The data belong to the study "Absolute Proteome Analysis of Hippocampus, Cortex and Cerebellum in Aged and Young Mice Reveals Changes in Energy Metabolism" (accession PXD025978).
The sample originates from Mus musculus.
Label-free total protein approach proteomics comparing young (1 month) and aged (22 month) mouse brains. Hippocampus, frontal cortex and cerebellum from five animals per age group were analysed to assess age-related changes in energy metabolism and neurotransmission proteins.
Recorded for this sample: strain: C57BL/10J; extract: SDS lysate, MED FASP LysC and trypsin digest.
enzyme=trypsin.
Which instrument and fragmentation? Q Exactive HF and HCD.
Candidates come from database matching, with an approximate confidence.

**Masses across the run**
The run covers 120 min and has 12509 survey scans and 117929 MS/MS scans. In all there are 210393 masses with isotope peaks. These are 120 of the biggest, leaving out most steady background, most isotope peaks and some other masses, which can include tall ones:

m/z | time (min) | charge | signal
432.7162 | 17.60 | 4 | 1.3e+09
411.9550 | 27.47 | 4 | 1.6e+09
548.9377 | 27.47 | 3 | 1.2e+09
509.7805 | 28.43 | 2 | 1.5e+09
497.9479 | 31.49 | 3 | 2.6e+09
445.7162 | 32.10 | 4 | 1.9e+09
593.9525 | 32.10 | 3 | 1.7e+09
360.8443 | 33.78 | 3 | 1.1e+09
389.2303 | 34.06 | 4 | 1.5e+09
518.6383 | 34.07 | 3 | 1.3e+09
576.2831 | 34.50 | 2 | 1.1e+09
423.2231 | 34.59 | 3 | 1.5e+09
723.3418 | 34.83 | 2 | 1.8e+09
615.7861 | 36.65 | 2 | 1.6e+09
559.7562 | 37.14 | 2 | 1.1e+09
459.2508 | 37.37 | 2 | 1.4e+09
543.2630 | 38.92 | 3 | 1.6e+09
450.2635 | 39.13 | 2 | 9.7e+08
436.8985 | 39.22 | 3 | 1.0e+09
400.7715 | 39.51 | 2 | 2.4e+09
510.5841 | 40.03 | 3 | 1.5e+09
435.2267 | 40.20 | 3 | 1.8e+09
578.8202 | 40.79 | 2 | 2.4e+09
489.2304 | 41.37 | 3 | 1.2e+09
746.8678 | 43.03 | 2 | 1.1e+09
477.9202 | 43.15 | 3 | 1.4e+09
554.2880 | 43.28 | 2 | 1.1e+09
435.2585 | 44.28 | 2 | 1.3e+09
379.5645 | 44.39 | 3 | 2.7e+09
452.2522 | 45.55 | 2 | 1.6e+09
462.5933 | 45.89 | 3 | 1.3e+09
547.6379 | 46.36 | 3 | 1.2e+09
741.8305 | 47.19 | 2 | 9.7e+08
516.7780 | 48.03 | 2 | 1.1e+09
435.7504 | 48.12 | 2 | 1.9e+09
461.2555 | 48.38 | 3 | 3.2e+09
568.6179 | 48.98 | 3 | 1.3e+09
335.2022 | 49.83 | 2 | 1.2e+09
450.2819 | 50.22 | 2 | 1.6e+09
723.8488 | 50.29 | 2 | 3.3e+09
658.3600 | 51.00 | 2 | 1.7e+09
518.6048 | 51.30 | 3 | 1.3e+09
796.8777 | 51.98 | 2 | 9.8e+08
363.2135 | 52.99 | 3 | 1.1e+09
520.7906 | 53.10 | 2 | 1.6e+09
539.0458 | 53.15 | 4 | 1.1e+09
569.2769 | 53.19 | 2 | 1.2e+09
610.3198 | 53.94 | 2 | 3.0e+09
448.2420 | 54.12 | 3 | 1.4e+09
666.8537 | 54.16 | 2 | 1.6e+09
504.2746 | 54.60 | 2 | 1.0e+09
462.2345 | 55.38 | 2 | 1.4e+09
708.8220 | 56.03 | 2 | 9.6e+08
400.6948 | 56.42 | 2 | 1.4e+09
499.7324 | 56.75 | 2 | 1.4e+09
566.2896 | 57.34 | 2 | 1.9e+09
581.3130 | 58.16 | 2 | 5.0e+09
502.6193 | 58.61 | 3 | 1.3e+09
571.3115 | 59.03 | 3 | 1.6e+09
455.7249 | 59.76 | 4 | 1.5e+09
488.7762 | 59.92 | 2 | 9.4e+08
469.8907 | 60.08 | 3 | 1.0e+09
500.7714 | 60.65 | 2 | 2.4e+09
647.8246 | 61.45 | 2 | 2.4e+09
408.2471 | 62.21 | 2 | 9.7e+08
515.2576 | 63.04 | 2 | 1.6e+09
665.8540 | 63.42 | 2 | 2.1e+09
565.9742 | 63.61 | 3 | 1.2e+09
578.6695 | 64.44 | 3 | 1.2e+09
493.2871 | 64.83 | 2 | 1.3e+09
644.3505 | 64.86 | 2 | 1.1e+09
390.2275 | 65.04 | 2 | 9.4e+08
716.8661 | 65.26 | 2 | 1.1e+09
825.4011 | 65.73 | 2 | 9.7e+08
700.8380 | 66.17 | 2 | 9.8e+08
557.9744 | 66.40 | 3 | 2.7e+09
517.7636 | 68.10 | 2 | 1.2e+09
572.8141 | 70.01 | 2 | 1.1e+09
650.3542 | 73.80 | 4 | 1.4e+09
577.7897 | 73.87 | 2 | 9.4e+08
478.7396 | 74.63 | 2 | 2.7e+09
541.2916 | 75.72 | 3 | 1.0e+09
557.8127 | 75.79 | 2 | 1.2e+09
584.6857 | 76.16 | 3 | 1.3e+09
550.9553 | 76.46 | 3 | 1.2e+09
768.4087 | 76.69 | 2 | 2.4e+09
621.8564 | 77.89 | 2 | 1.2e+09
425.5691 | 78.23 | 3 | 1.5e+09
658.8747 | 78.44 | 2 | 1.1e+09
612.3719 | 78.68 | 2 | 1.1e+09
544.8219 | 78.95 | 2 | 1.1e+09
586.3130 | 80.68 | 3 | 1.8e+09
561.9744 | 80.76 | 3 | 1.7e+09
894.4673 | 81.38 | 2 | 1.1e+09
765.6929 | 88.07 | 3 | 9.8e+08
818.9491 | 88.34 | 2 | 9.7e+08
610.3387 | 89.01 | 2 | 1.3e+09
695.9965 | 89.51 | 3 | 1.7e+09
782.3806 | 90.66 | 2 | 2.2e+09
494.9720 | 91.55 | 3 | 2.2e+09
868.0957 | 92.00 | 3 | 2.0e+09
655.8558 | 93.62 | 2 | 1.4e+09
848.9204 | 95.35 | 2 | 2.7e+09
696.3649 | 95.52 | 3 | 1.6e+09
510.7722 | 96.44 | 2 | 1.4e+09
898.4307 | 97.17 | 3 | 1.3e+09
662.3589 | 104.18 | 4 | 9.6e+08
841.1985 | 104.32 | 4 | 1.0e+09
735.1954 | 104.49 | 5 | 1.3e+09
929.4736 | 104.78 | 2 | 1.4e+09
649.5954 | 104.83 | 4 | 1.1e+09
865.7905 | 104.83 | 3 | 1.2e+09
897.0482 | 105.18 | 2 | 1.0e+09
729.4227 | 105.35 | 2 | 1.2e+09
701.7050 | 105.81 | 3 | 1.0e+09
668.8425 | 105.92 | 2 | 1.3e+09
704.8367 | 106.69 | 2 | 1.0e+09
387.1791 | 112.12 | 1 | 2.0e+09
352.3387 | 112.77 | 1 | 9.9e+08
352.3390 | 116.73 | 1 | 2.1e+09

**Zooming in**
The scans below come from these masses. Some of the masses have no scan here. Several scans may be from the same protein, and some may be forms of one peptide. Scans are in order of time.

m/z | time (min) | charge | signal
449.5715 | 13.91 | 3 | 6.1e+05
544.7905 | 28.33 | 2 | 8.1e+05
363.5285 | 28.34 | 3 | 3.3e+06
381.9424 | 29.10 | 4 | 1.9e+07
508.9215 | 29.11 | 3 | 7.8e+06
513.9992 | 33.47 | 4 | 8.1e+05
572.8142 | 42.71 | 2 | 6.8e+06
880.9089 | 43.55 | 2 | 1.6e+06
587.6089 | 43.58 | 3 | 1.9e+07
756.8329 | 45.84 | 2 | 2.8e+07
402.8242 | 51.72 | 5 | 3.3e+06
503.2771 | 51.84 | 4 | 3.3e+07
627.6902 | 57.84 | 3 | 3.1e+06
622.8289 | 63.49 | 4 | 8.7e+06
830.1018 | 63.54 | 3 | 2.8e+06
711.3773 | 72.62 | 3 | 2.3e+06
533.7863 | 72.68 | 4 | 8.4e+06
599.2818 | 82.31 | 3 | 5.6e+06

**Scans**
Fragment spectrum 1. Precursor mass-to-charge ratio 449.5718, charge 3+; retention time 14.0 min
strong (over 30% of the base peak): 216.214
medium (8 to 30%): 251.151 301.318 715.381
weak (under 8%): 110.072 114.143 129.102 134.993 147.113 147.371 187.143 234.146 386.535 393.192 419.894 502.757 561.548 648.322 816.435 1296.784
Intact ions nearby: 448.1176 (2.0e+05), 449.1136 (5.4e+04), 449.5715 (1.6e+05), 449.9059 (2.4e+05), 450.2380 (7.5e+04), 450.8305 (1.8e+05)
Interpreted peaks:
  147.113 y1
  234.146 y2
  715.381 y6
  816.435 y7
  502.757 y9(2+)
  129.102 y1-H2O
Putative IDs:
1) AGTITSTPNRNSK: good, 90%

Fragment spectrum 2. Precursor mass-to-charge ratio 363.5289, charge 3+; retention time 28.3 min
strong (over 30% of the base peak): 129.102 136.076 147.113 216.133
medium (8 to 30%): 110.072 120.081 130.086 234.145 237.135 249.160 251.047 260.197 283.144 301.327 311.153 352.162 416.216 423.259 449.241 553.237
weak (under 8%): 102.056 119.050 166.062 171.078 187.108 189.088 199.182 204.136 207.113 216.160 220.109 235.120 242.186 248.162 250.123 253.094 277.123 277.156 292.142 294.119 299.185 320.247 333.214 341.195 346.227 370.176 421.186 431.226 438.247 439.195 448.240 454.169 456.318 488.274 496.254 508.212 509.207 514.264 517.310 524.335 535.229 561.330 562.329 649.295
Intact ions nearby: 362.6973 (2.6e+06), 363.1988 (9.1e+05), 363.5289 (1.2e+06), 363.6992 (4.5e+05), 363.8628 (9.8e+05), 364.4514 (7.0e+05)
Interpreted peaks:
  147.113 y1
  260.197 y2
  423.259 y3
  237.135 b2
  352.162 b3
  439.195 b4
  553.237 b5
  277.123 b5(2+)
  129.102 y1-H2O
  130.086 y1-NH3
  242.186 y2-H2O
  421.186 b4-H2O
  535.229 b5-H2O
  649.295 b6-NH3
  249.160 internal IY-CO
  253.094 internal HD
  277.156 internal IY
  454.169 internal HDSN
  110.072 H immonium
  136.076 Y immonium
Putative IDs:
1) VHDSNIYIK: firm, 99%

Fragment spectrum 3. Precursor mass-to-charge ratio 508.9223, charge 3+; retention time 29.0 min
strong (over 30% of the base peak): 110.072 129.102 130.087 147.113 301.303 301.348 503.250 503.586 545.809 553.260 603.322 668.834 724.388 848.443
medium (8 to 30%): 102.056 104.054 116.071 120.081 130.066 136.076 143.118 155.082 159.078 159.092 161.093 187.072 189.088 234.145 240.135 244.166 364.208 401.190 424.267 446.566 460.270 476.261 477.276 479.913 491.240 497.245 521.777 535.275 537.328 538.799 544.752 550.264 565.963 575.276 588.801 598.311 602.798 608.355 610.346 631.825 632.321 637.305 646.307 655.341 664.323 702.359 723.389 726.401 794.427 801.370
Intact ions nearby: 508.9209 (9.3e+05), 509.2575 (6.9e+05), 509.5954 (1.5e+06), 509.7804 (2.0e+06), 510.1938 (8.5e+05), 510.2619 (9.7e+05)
Interpreted peaks:
  147.113 y1
  234.145 y2
  161.093 y3(2+)
  535.275 y5
  664.323 y6
  801.370 y7
  401.190 y7(2+)
  424.267 b4
  610.346 b5
  724.388 b6
  553.260 b9(2+)
  602.798 b10(2+)
  646.307 b11(2+)
  129.102 y1-H2O
  130.087 y1-NH3
  544.752 b9-NH3(2+)
  637.305 b11-H2O(2+)
  503.250 prec-NH3(3+)
  102.056 E immonium
  110.072 H immonium
  159.092 W immonium
  503.586 prec-NH3(3+) iso1
Putative IDs:
1) RGPLWNHEDVSSK: firm, 99%

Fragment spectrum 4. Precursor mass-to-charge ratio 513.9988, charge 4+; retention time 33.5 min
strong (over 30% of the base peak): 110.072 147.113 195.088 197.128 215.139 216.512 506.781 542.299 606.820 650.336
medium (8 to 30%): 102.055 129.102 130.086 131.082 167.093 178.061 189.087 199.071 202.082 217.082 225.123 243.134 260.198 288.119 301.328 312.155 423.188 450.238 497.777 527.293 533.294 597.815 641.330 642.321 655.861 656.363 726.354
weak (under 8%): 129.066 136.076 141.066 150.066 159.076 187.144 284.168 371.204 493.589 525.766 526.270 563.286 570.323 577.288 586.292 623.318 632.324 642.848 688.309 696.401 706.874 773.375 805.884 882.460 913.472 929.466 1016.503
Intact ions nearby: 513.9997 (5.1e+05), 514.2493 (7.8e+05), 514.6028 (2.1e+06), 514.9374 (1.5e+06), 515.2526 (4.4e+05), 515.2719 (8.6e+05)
Interpreted peaks:
  147.113 y1
  260.198 y2
  913.472 y9
  525.766 y10(2+)
  726.354 y13(2+)
  243.134 b2
  129.102 y1-H2O
  130.086 y1-NH3
  284.168 y5-H2O(2+)
  225.123 b2-H2O
  312.155 b3-H2O
  102.055 a1
  215.139 a2
  110.072 H immonium
  526.270 y10(2+) iso1
Putative IDs:
1) ELSNSASWQHGSSPSHTLK: good, 90%

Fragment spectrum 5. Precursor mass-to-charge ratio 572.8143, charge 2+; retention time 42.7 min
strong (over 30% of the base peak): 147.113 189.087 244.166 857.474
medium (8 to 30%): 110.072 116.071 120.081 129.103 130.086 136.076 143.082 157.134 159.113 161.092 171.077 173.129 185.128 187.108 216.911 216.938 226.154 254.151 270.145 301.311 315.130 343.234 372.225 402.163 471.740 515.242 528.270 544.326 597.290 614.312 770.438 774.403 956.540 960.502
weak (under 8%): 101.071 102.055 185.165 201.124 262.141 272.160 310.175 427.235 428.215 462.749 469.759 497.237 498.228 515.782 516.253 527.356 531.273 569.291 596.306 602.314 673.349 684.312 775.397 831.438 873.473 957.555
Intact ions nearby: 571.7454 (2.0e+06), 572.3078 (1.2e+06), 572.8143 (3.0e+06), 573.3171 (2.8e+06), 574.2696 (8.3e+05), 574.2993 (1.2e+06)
Interpreted peaks:
  147.113 y1
  244.166 y2
  531.273 y5
  602.314 y6
  673.349 y7
  774.403 y8
  873.473 y9
  960.502 y10
  185.128 b2
  272.160 b3
  129.103 y1-H2O
  130.086 y1-NH3
  226.154 y2-H2O
  254.151 b3-H2O
  157.134 a2
  102.055 E immonium
Putative IDs:
1) ALSVTAATGEPK: firm, 99%

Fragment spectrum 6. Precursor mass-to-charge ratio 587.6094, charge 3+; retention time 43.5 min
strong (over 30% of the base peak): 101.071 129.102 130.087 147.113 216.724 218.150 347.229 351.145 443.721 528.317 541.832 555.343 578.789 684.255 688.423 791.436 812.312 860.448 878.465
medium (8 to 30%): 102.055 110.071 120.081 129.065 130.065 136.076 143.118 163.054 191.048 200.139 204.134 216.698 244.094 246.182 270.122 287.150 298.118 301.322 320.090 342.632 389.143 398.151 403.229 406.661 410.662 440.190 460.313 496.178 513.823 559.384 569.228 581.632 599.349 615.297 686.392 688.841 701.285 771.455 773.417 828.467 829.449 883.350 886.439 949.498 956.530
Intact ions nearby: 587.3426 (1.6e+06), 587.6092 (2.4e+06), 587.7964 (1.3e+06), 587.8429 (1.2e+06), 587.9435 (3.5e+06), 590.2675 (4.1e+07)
Interpreted peaks:
  147.113 y1
  246.182 y2
  347.229 y3
  460.313 y4
  559.384 y5
  688.423 y6
  791.436 y7
  878.465 y8
  949.498 y9
  440.190 b4
  569.228 b5
  684.255 b6
  342.632 b6(2+)
  812.312 b7
  406.661 b7(2+)
  883.350 b8
  129.102 y1-H2O
  130.087 y1-NH3
  773.417 y7-H2O
  860.448 y8-H2O
  398.151 b7-NH3(2+)
  163.054 internal SC-CO
  191.048 internal SC
  244.094 internal NE
  320.090 internal SCE
  496.178 internal HNED
  101.071 Q immonium
  102.055 E immonium
  110.071 H immonium
Putative IDs:
1) STHNEDQASCEVLTVK: firm, 99%

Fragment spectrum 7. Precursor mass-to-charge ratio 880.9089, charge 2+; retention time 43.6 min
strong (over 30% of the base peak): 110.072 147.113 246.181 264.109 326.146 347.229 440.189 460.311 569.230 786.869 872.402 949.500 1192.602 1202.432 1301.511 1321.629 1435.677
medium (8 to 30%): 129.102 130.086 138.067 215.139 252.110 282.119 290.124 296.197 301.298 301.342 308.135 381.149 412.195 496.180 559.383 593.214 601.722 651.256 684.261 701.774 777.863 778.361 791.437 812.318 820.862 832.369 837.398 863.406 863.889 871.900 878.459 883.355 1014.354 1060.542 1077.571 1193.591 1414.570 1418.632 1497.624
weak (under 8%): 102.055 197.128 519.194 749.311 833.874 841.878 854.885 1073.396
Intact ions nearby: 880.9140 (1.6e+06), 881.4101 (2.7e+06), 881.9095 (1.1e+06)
Same neutral mass as scan 6, at another charge and at about the same time. The peaks in common include scan 6's y1, y2, y3, y4, y5, y7, y8 and y9.
Interpreted peaks:
  147.113 y1
  246.181 y2
  347.229 y3
  460.311 y4
  559.383 y5
  791.437 y7
  878.459 y8
  949.500 y9
  1077.571 y10
  1192.602 y11
  1321.629 y12
  1435.677 y13
  786.869 y14(2+)
  837.398 y15(2+)
  326.146 b3
  440.189 b4
  569.230 b5
  684.261 b6
  812.318 b7
  883.355 b8
  1073.396 b10
  1202.432 b11
  601.722 b11(2+)
  1301.511 b12
  651.256 b12(2+)
  1414.570 b13
  129.102 y1-H2O
  130.086 y1-NH3
  1060.542 y10-NH3
  1418.632 y13-NH3
  777.863 y14-H2O(2+)
  778.361 y14-NH3(2+)
  308.135 b3-H2O
  593.214 b11-NH3(2+)
  1497.624 b14-H2O
  749.311 b14-H2O(2+)
  412.195 a4
  871.900 prec-H2O(2+)
  872.402 prec-NH3(2+)
  197.128 internal LT-H2O
  215.139 internal LT
  252.110 internal HN
  381.149 internal HNE
  496.180 internal HNED
  102.055 E immonium
  110.072 H immonium
Putative IDs:
1) STHNEDQASCEVLTVK: firm, 99%

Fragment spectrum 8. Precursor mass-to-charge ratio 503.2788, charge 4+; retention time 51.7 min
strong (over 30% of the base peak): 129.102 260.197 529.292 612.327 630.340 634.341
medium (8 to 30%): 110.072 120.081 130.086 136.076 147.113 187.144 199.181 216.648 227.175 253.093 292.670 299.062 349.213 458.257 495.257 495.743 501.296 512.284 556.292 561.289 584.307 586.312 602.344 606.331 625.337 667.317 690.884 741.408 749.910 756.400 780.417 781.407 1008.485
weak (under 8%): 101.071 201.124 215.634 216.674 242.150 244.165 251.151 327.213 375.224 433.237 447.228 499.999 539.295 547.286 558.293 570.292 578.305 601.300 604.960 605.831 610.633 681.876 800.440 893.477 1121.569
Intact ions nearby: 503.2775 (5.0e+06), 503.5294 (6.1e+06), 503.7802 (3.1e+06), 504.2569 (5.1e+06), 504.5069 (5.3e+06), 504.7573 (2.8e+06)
Interpreted peaks:
  147.113 y1
  260.197 y2
  375.224 y3
  512.284 y4
  556.292 y10(2+)
  605.831 y11(2+)
  634.341 y12(2+)
  690.884 y13(2+)
  741.408 y14(2+)
  327.213 b3
  458.257 b4
  529.292 b5
  630.340 b6
  800.440 b8
  749.910 b15(2+)
  584.307 b17(3+)
  129.102 y1-H2O
  130.086 y1-NH3
  495.257 y4-NH3
  547.286 y10-H2O(2+)
  625.337 y12-H2O(2+)
  681.876 y13-H2O(2+)
  612.327 b6-H2O
  501.296 a5
  602.344 a6
  201.124 internal VT
  253.093 internal DH
  110.072 H immonium
  606.331 y11(2+) iso1
Putative IDs:
1) ARVMATIGVTRGLGDHDLK: firm, 99%

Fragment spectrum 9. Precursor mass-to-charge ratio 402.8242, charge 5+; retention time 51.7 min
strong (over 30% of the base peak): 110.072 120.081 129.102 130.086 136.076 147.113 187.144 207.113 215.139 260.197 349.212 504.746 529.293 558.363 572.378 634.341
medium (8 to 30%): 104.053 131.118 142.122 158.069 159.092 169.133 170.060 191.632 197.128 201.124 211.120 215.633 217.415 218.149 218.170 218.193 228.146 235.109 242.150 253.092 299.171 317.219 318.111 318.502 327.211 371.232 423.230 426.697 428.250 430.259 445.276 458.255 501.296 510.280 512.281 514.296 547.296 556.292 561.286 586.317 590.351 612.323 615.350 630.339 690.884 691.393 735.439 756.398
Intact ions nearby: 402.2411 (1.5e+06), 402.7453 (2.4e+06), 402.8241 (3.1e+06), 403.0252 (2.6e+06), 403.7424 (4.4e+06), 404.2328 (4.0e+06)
The same neutral mass as scan 8, at another charge and at about the same time. The peaks in common include that scan's b5, b6, y1, y2, y4, y10(2+), y12(2+) and y13(2+).
Interpreted peaks:
  147.113 y1
  260.197 y2
  512.281 y4
  556.292 y10(2+)
  634.341 y12(2+)
  423.230 y12(3+)
  690.884 y13(2+)
  228.146 b2
  327.211 b3
  458.255 b4
  529.293 b5
  630.339 b6
  129.102 y1-H2O
  130.086 y1-NH3
  547.296 y10-H2O(2+)
  211.120 b2-NH3
  612.323 b6-H2O
  430.259 a4
  501.296 a5
  371.232 internal TIGV
  104.053 M immonium
  110.072 H immonium
Putative IDs:
1) ARVMATIGVTRGLGDHDLK: firm, 99%

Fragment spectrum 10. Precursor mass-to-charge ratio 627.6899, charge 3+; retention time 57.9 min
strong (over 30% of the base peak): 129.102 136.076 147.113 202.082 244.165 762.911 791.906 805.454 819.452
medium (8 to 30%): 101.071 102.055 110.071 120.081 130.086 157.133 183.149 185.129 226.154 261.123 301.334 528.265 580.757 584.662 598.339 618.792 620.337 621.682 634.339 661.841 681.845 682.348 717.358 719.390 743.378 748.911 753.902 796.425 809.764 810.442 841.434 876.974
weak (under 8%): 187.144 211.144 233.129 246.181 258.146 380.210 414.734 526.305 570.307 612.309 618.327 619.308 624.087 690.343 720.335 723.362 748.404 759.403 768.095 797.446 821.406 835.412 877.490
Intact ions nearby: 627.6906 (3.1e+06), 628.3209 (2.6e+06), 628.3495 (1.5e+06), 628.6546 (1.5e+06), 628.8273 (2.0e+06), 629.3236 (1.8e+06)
Interpreted peaks:
  147.113 y1
  244.165 y2
  526.305 b10(2+)
  634.339 b12(2+)
  719.390 b14(2+)
  762.911 b15(2+)
  819.452 b16(2+)
  129.102 y1-H2O
  130.086 y1-NH3
  226.154 y2-H2O
  753.902 b15-H2O(2+)
  810.442 b16-H2O(2+)
  621.682 prec-H2O(3+)
  258.146 internal LGS
  102.055 E immonium
Putative IDs:
1) APAASRLRVESELGSLPK: good, 90%

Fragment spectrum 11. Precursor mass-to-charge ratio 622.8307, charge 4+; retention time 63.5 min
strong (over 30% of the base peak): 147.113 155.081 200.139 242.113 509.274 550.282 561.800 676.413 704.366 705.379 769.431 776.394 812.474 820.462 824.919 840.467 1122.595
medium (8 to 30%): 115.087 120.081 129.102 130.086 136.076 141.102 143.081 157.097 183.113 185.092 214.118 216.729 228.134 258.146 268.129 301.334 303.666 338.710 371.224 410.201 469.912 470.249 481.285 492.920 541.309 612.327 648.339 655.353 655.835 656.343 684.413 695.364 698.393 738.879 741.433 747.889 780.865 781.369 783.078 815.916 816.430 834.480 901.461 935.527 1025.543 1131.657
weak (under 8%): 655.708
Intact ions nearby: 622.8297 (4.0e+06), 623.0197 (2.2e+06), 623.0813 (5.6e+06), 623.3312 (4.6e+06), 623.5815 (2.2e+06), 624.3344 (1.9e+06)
Interpreted peaks:
  147.113 y1
  1025.543 y8
  1122.595 y9
  561.800 y9(2+)
  612.327 y10(2+)
  655.835 y11(2+)
  704.366 y12(2+)
  469.912 y12(3+)
  747.889 y13(2+)
  776.394 y14(2+)
  824.919 y15(2+)
  550.282 y15(3+)
  143.081 b2
  769.431 b9
  840.467 b10
  129.102 y1-H2O
  130.086 y1-NH3
  258.146 y2-H2O
  695.364 y12-H2O(2+)
  738.879 y13-H2O(2+)
  815.916 y15-H2O(2+)
  481.285 b5-H2O
  115.087 a2
  741.433 a9
  812.474 a10
  155.081 internal PG
  157.097 internal GV
  185.092 internal SP
  214.118 internal GGV
  228.134 internal VGA
  242.113 internal PGS
  120.081 F immonium
  470.249 y12(3+) iso1
  656.343 y11(2+) iso1
Putative IDs:
1) AASLRGGVGAPGSPSTPPTRFFTEK: good, 90%

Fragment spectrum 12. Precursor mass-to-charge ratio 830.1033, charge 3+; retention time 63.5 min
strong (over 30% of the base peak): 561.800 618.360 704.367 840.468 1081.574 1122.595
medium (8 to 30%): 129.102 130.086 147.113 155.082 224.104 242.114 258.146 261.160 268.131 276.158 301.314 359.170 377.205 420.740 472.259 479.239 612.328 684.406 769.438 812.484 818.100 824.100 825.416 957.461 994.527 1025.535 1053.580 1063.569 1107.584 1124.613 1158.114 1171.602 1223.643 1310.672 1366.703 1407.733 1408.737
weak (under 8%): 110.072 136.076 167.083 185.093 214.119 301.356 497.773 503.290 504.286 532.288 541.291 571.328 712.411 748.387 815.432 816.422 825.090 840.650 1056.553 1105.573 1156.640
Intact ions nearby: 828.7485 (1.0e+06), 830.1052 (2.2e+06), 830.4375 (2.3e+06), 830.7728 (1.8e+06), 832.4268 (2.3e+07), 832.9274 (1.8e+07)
Same neutral mass as scan 11, in a different charge state and at about the same time. Recurring here: scan 11's b9, b10, y1, y8, y9, y9(2+), y10(2+) and y12(2+).
Interpreted peaks:
  147.113 y1
  276.158 y2
  377.205 y3
  1025.535 y8
  1122.595 y9
  561.800 y9(2+)
  1223.643 y10
  612.328 y10(2+)
  1310.672 y11
  1407.733 y12
  704.367 y12(2+)
  712.411 b8
  769.438 b9
  840.468 b10
  420.740 b10(2+)
  994.527 b12
  497.773 b12(2+)
  1081.574 b13
  541.291 b13(2+)
  1366.703 b16
  1056.553 b22(2+)
  1171.602 b24(2+)
  129.102 y1-H2O
  130.086 y1-NH3
  258.146 y2-H2O
  1105.573 y9-NH3
  1063.569 b13-H2O
  532.288 b13-H2O(2+)
  1053.580 a13
  824.100 prec-H2O(3+)
  155.082 internal PG
  167.083 internal SP-H2O
  185.093 internal SP
  214.119 internal GGV
  224.104 internal PGS-H2O
  242.114 internal PGS
  1408.737 y12 iso1
Putative IDs:
1) AASLRGGVGAPGSPSTPPTRFFTEK: firm, 99%

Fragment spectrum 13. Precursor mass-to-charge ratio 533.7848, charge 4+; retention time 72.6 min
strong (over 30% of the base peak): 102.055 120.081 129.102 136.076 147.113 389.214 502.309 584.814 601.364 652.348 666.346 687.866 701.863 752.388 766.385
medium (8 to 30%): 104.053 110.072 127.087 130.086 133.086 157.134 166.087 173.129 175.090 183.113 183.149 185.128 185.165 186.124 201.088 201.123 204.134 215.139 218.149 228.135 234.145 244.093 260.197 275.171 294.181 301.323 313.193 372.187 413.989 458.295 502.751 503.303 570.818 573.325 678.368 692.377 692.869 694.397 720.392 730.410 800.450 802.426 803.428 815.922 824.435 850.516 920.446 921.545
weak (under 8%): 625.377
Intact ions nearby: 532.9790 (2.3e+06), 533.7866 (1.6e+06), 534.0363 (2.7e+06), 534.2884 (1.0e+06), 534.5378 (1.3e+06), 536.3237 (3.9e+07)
Interpreted peaks:
  147.113 y1
  204.134 y2
  275.171 y3
  389.214 y4
  601.364 y6
  730.410 y7
  584.814 b10(2+)
  666.346 b11(2+)
  701.863 b12(2+)
  766.385 b13(2+)
  815.922 b14(2+)
  129.102 y1-H2O
  130.086 y1-NH3
  186.124 y2-H2O
  372.187 y4-NH3
  502.751 y10-NH3(2+)
  102.055 a1
  201.088 internal AE
  228.135 internal IN
  136.076 Y immonium
Putative IDs:
1) ETRRLPWATGYAEVINAGK: firm, 99%

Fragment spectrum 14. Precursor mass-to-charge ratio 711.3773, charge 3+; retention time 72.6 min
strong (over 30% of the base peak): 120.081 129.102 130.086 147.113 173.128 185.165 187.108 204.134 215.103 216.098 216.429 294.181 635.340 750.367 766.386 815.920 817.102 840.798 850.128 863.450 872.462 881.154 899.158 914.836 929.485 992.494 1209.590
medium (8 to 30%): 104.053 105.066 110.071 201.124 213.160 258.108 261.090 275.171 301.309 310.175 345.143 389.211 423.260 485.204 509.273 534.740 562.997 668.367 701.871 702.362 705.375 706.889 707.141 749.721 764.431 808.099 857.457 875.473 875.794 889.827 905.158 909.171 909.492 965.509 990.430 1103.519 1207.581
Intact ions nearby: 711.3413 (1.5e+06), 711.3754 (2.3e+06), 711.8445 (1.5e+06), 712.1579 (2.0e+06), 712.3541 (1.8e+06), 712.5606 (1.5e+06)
Same neutral mass as scan 13, at another charge and at about the same time. Shared peaks include that scan's b12(2+), b13(2+), b14(2+), y1, y2, y3 and y4.
Interpreted peaks:
  147.113 y1
  204.134 y2
  275.171 y3
  389.211 y4
  668.367 y18(3+)
  701.871 b12(2+)
  766.386 b13(2+)
  815.920 b14(2+)
  872.462 b15(2+)
  929.485 b16(2+)
  129.102 y1-H2O
  130.086 y1-NH3
  187.108 y2-NH3
  863.450 b15-H2O(2+)
  705.375 prec-H2O(3+)
Putative IDs:
1) ETRRLPWATGYAEVINAGK: good, 90%
Looks chimeric with: DVSQELDPDLYK (2+, m/z 711.34): b2 215.103, y2 310.175, y3 423.260, y5 635.340, y6 750.367, y8 992.494, y10 1207.581

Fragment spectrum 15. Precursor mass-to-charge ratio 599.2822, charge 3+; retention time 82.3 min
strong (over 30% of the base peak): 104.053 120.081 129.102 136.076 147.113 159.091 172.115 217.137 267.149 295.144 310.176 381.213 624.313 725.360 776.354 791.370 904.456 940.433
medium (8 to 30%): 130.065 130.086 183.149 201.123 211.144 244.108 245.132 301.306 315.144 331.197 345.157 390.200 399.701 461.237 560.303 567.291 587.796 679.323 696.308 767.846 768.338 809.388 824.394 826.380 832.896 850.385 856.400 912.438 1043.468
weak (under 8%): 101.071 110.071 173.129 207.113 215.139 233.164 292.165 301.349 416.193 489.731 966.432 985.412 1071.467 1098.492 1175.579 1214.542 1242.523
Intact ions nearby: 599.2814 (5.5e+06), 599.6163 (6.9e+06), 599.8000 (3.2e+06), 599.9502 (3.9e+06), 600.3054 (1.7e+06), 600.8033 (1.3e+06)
Interpreted peaks:
  147.113 y1
  310.176 y2
  381.213 y3
  567.291 y4
  624.313 y5
  725.360 y6
  856.400 y7
  776.354 y12(2+)
  832.896 y13(2+)
  245.132 b2
  679.323 b5
  940.433 b7
  1071.467 b8
  129.102 y1-H2O
  130.086 y1-NH3
  292.165 y2-H2O
  767.846 y12-NH3(2+)
  217.137 a2
  912.438 a7
  244.108 internal GW
  315.144 internal GWA
  345.157 internal TGW
  416.193 internal TGWA
  104.053 M immonium
  120.081 F immonium
  136.076 Y immonium
  159.091 W immonium
Putative IDs:
1) MLYRDFNMTGWAYK: firm, 99%

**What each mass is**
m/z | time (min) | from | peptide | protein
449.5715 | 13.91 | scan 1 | AGTITSTPNRNSK | Ppm1h
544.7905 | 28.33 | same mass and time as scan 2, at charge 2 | VHDSNIYIK | Ppm1h
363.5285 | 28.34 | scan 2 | VHDSNIYIK | Ppm1h
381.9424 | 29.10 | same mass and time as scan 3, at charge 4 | RGPLWNHEDVSSK | Fryl
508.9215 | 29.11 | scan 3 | RGPLWNHEDVSSK | Fryl
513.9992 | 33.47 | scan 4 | ELSNSASWQHGSSPSHTLK | Mast4
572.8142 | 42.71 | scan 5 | ALSVTAATGEPK | Mast4
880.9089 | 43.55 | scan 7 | STHNEDQASCEVLTVK | Ppm1h
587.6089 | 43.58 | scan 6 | STHNEDQASCEVLTVK | Ppm1h
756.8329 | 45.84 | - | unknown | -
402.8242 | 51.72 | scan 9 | ARVMATIGVTRGLGDHDLK | Ppm1h
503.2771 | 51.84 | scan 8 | ARVMATIGVTRGLGDHDLK | Ppm1h
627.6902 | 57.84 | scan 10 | APAASRLRVESELGSLPK | Pxmp2
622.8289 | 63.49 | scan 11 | AASLRGGVGAPGSPSTPPTRFFTEK | Ppm1h
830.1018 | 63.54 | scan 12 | AASLRGGVGAPGSPSTPPTRFFTEK | Ppm1h
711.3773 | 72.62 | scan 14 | ETRRLPWATGYAEVINAGK | Ppm1h
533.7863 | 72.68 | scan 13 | ETRRLPWATGYAEVINAGK | Ppm1h
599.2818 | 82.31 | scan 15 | MLYRDFNMTGWAYK | Ppm1h

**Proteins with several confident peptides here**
- Scans 1, 2, 6, 7, 8, 9, 11, 12, 13, 14 and 15: 7 peptides of Protein phosphatase 1H (Ppm1h, Q3UYC0). These scans cover residues 70-104, 107-119, 208-232, 347-360 and 379-406 of its 513 residues.
- Scans 4 and 5: 2 peptides of Microtubule-associated serine/threonine-protein kinase 4 (Mast4, Q811L6). These scans cover residues 2132-2150 and 2547-2558 of its 2618 residues.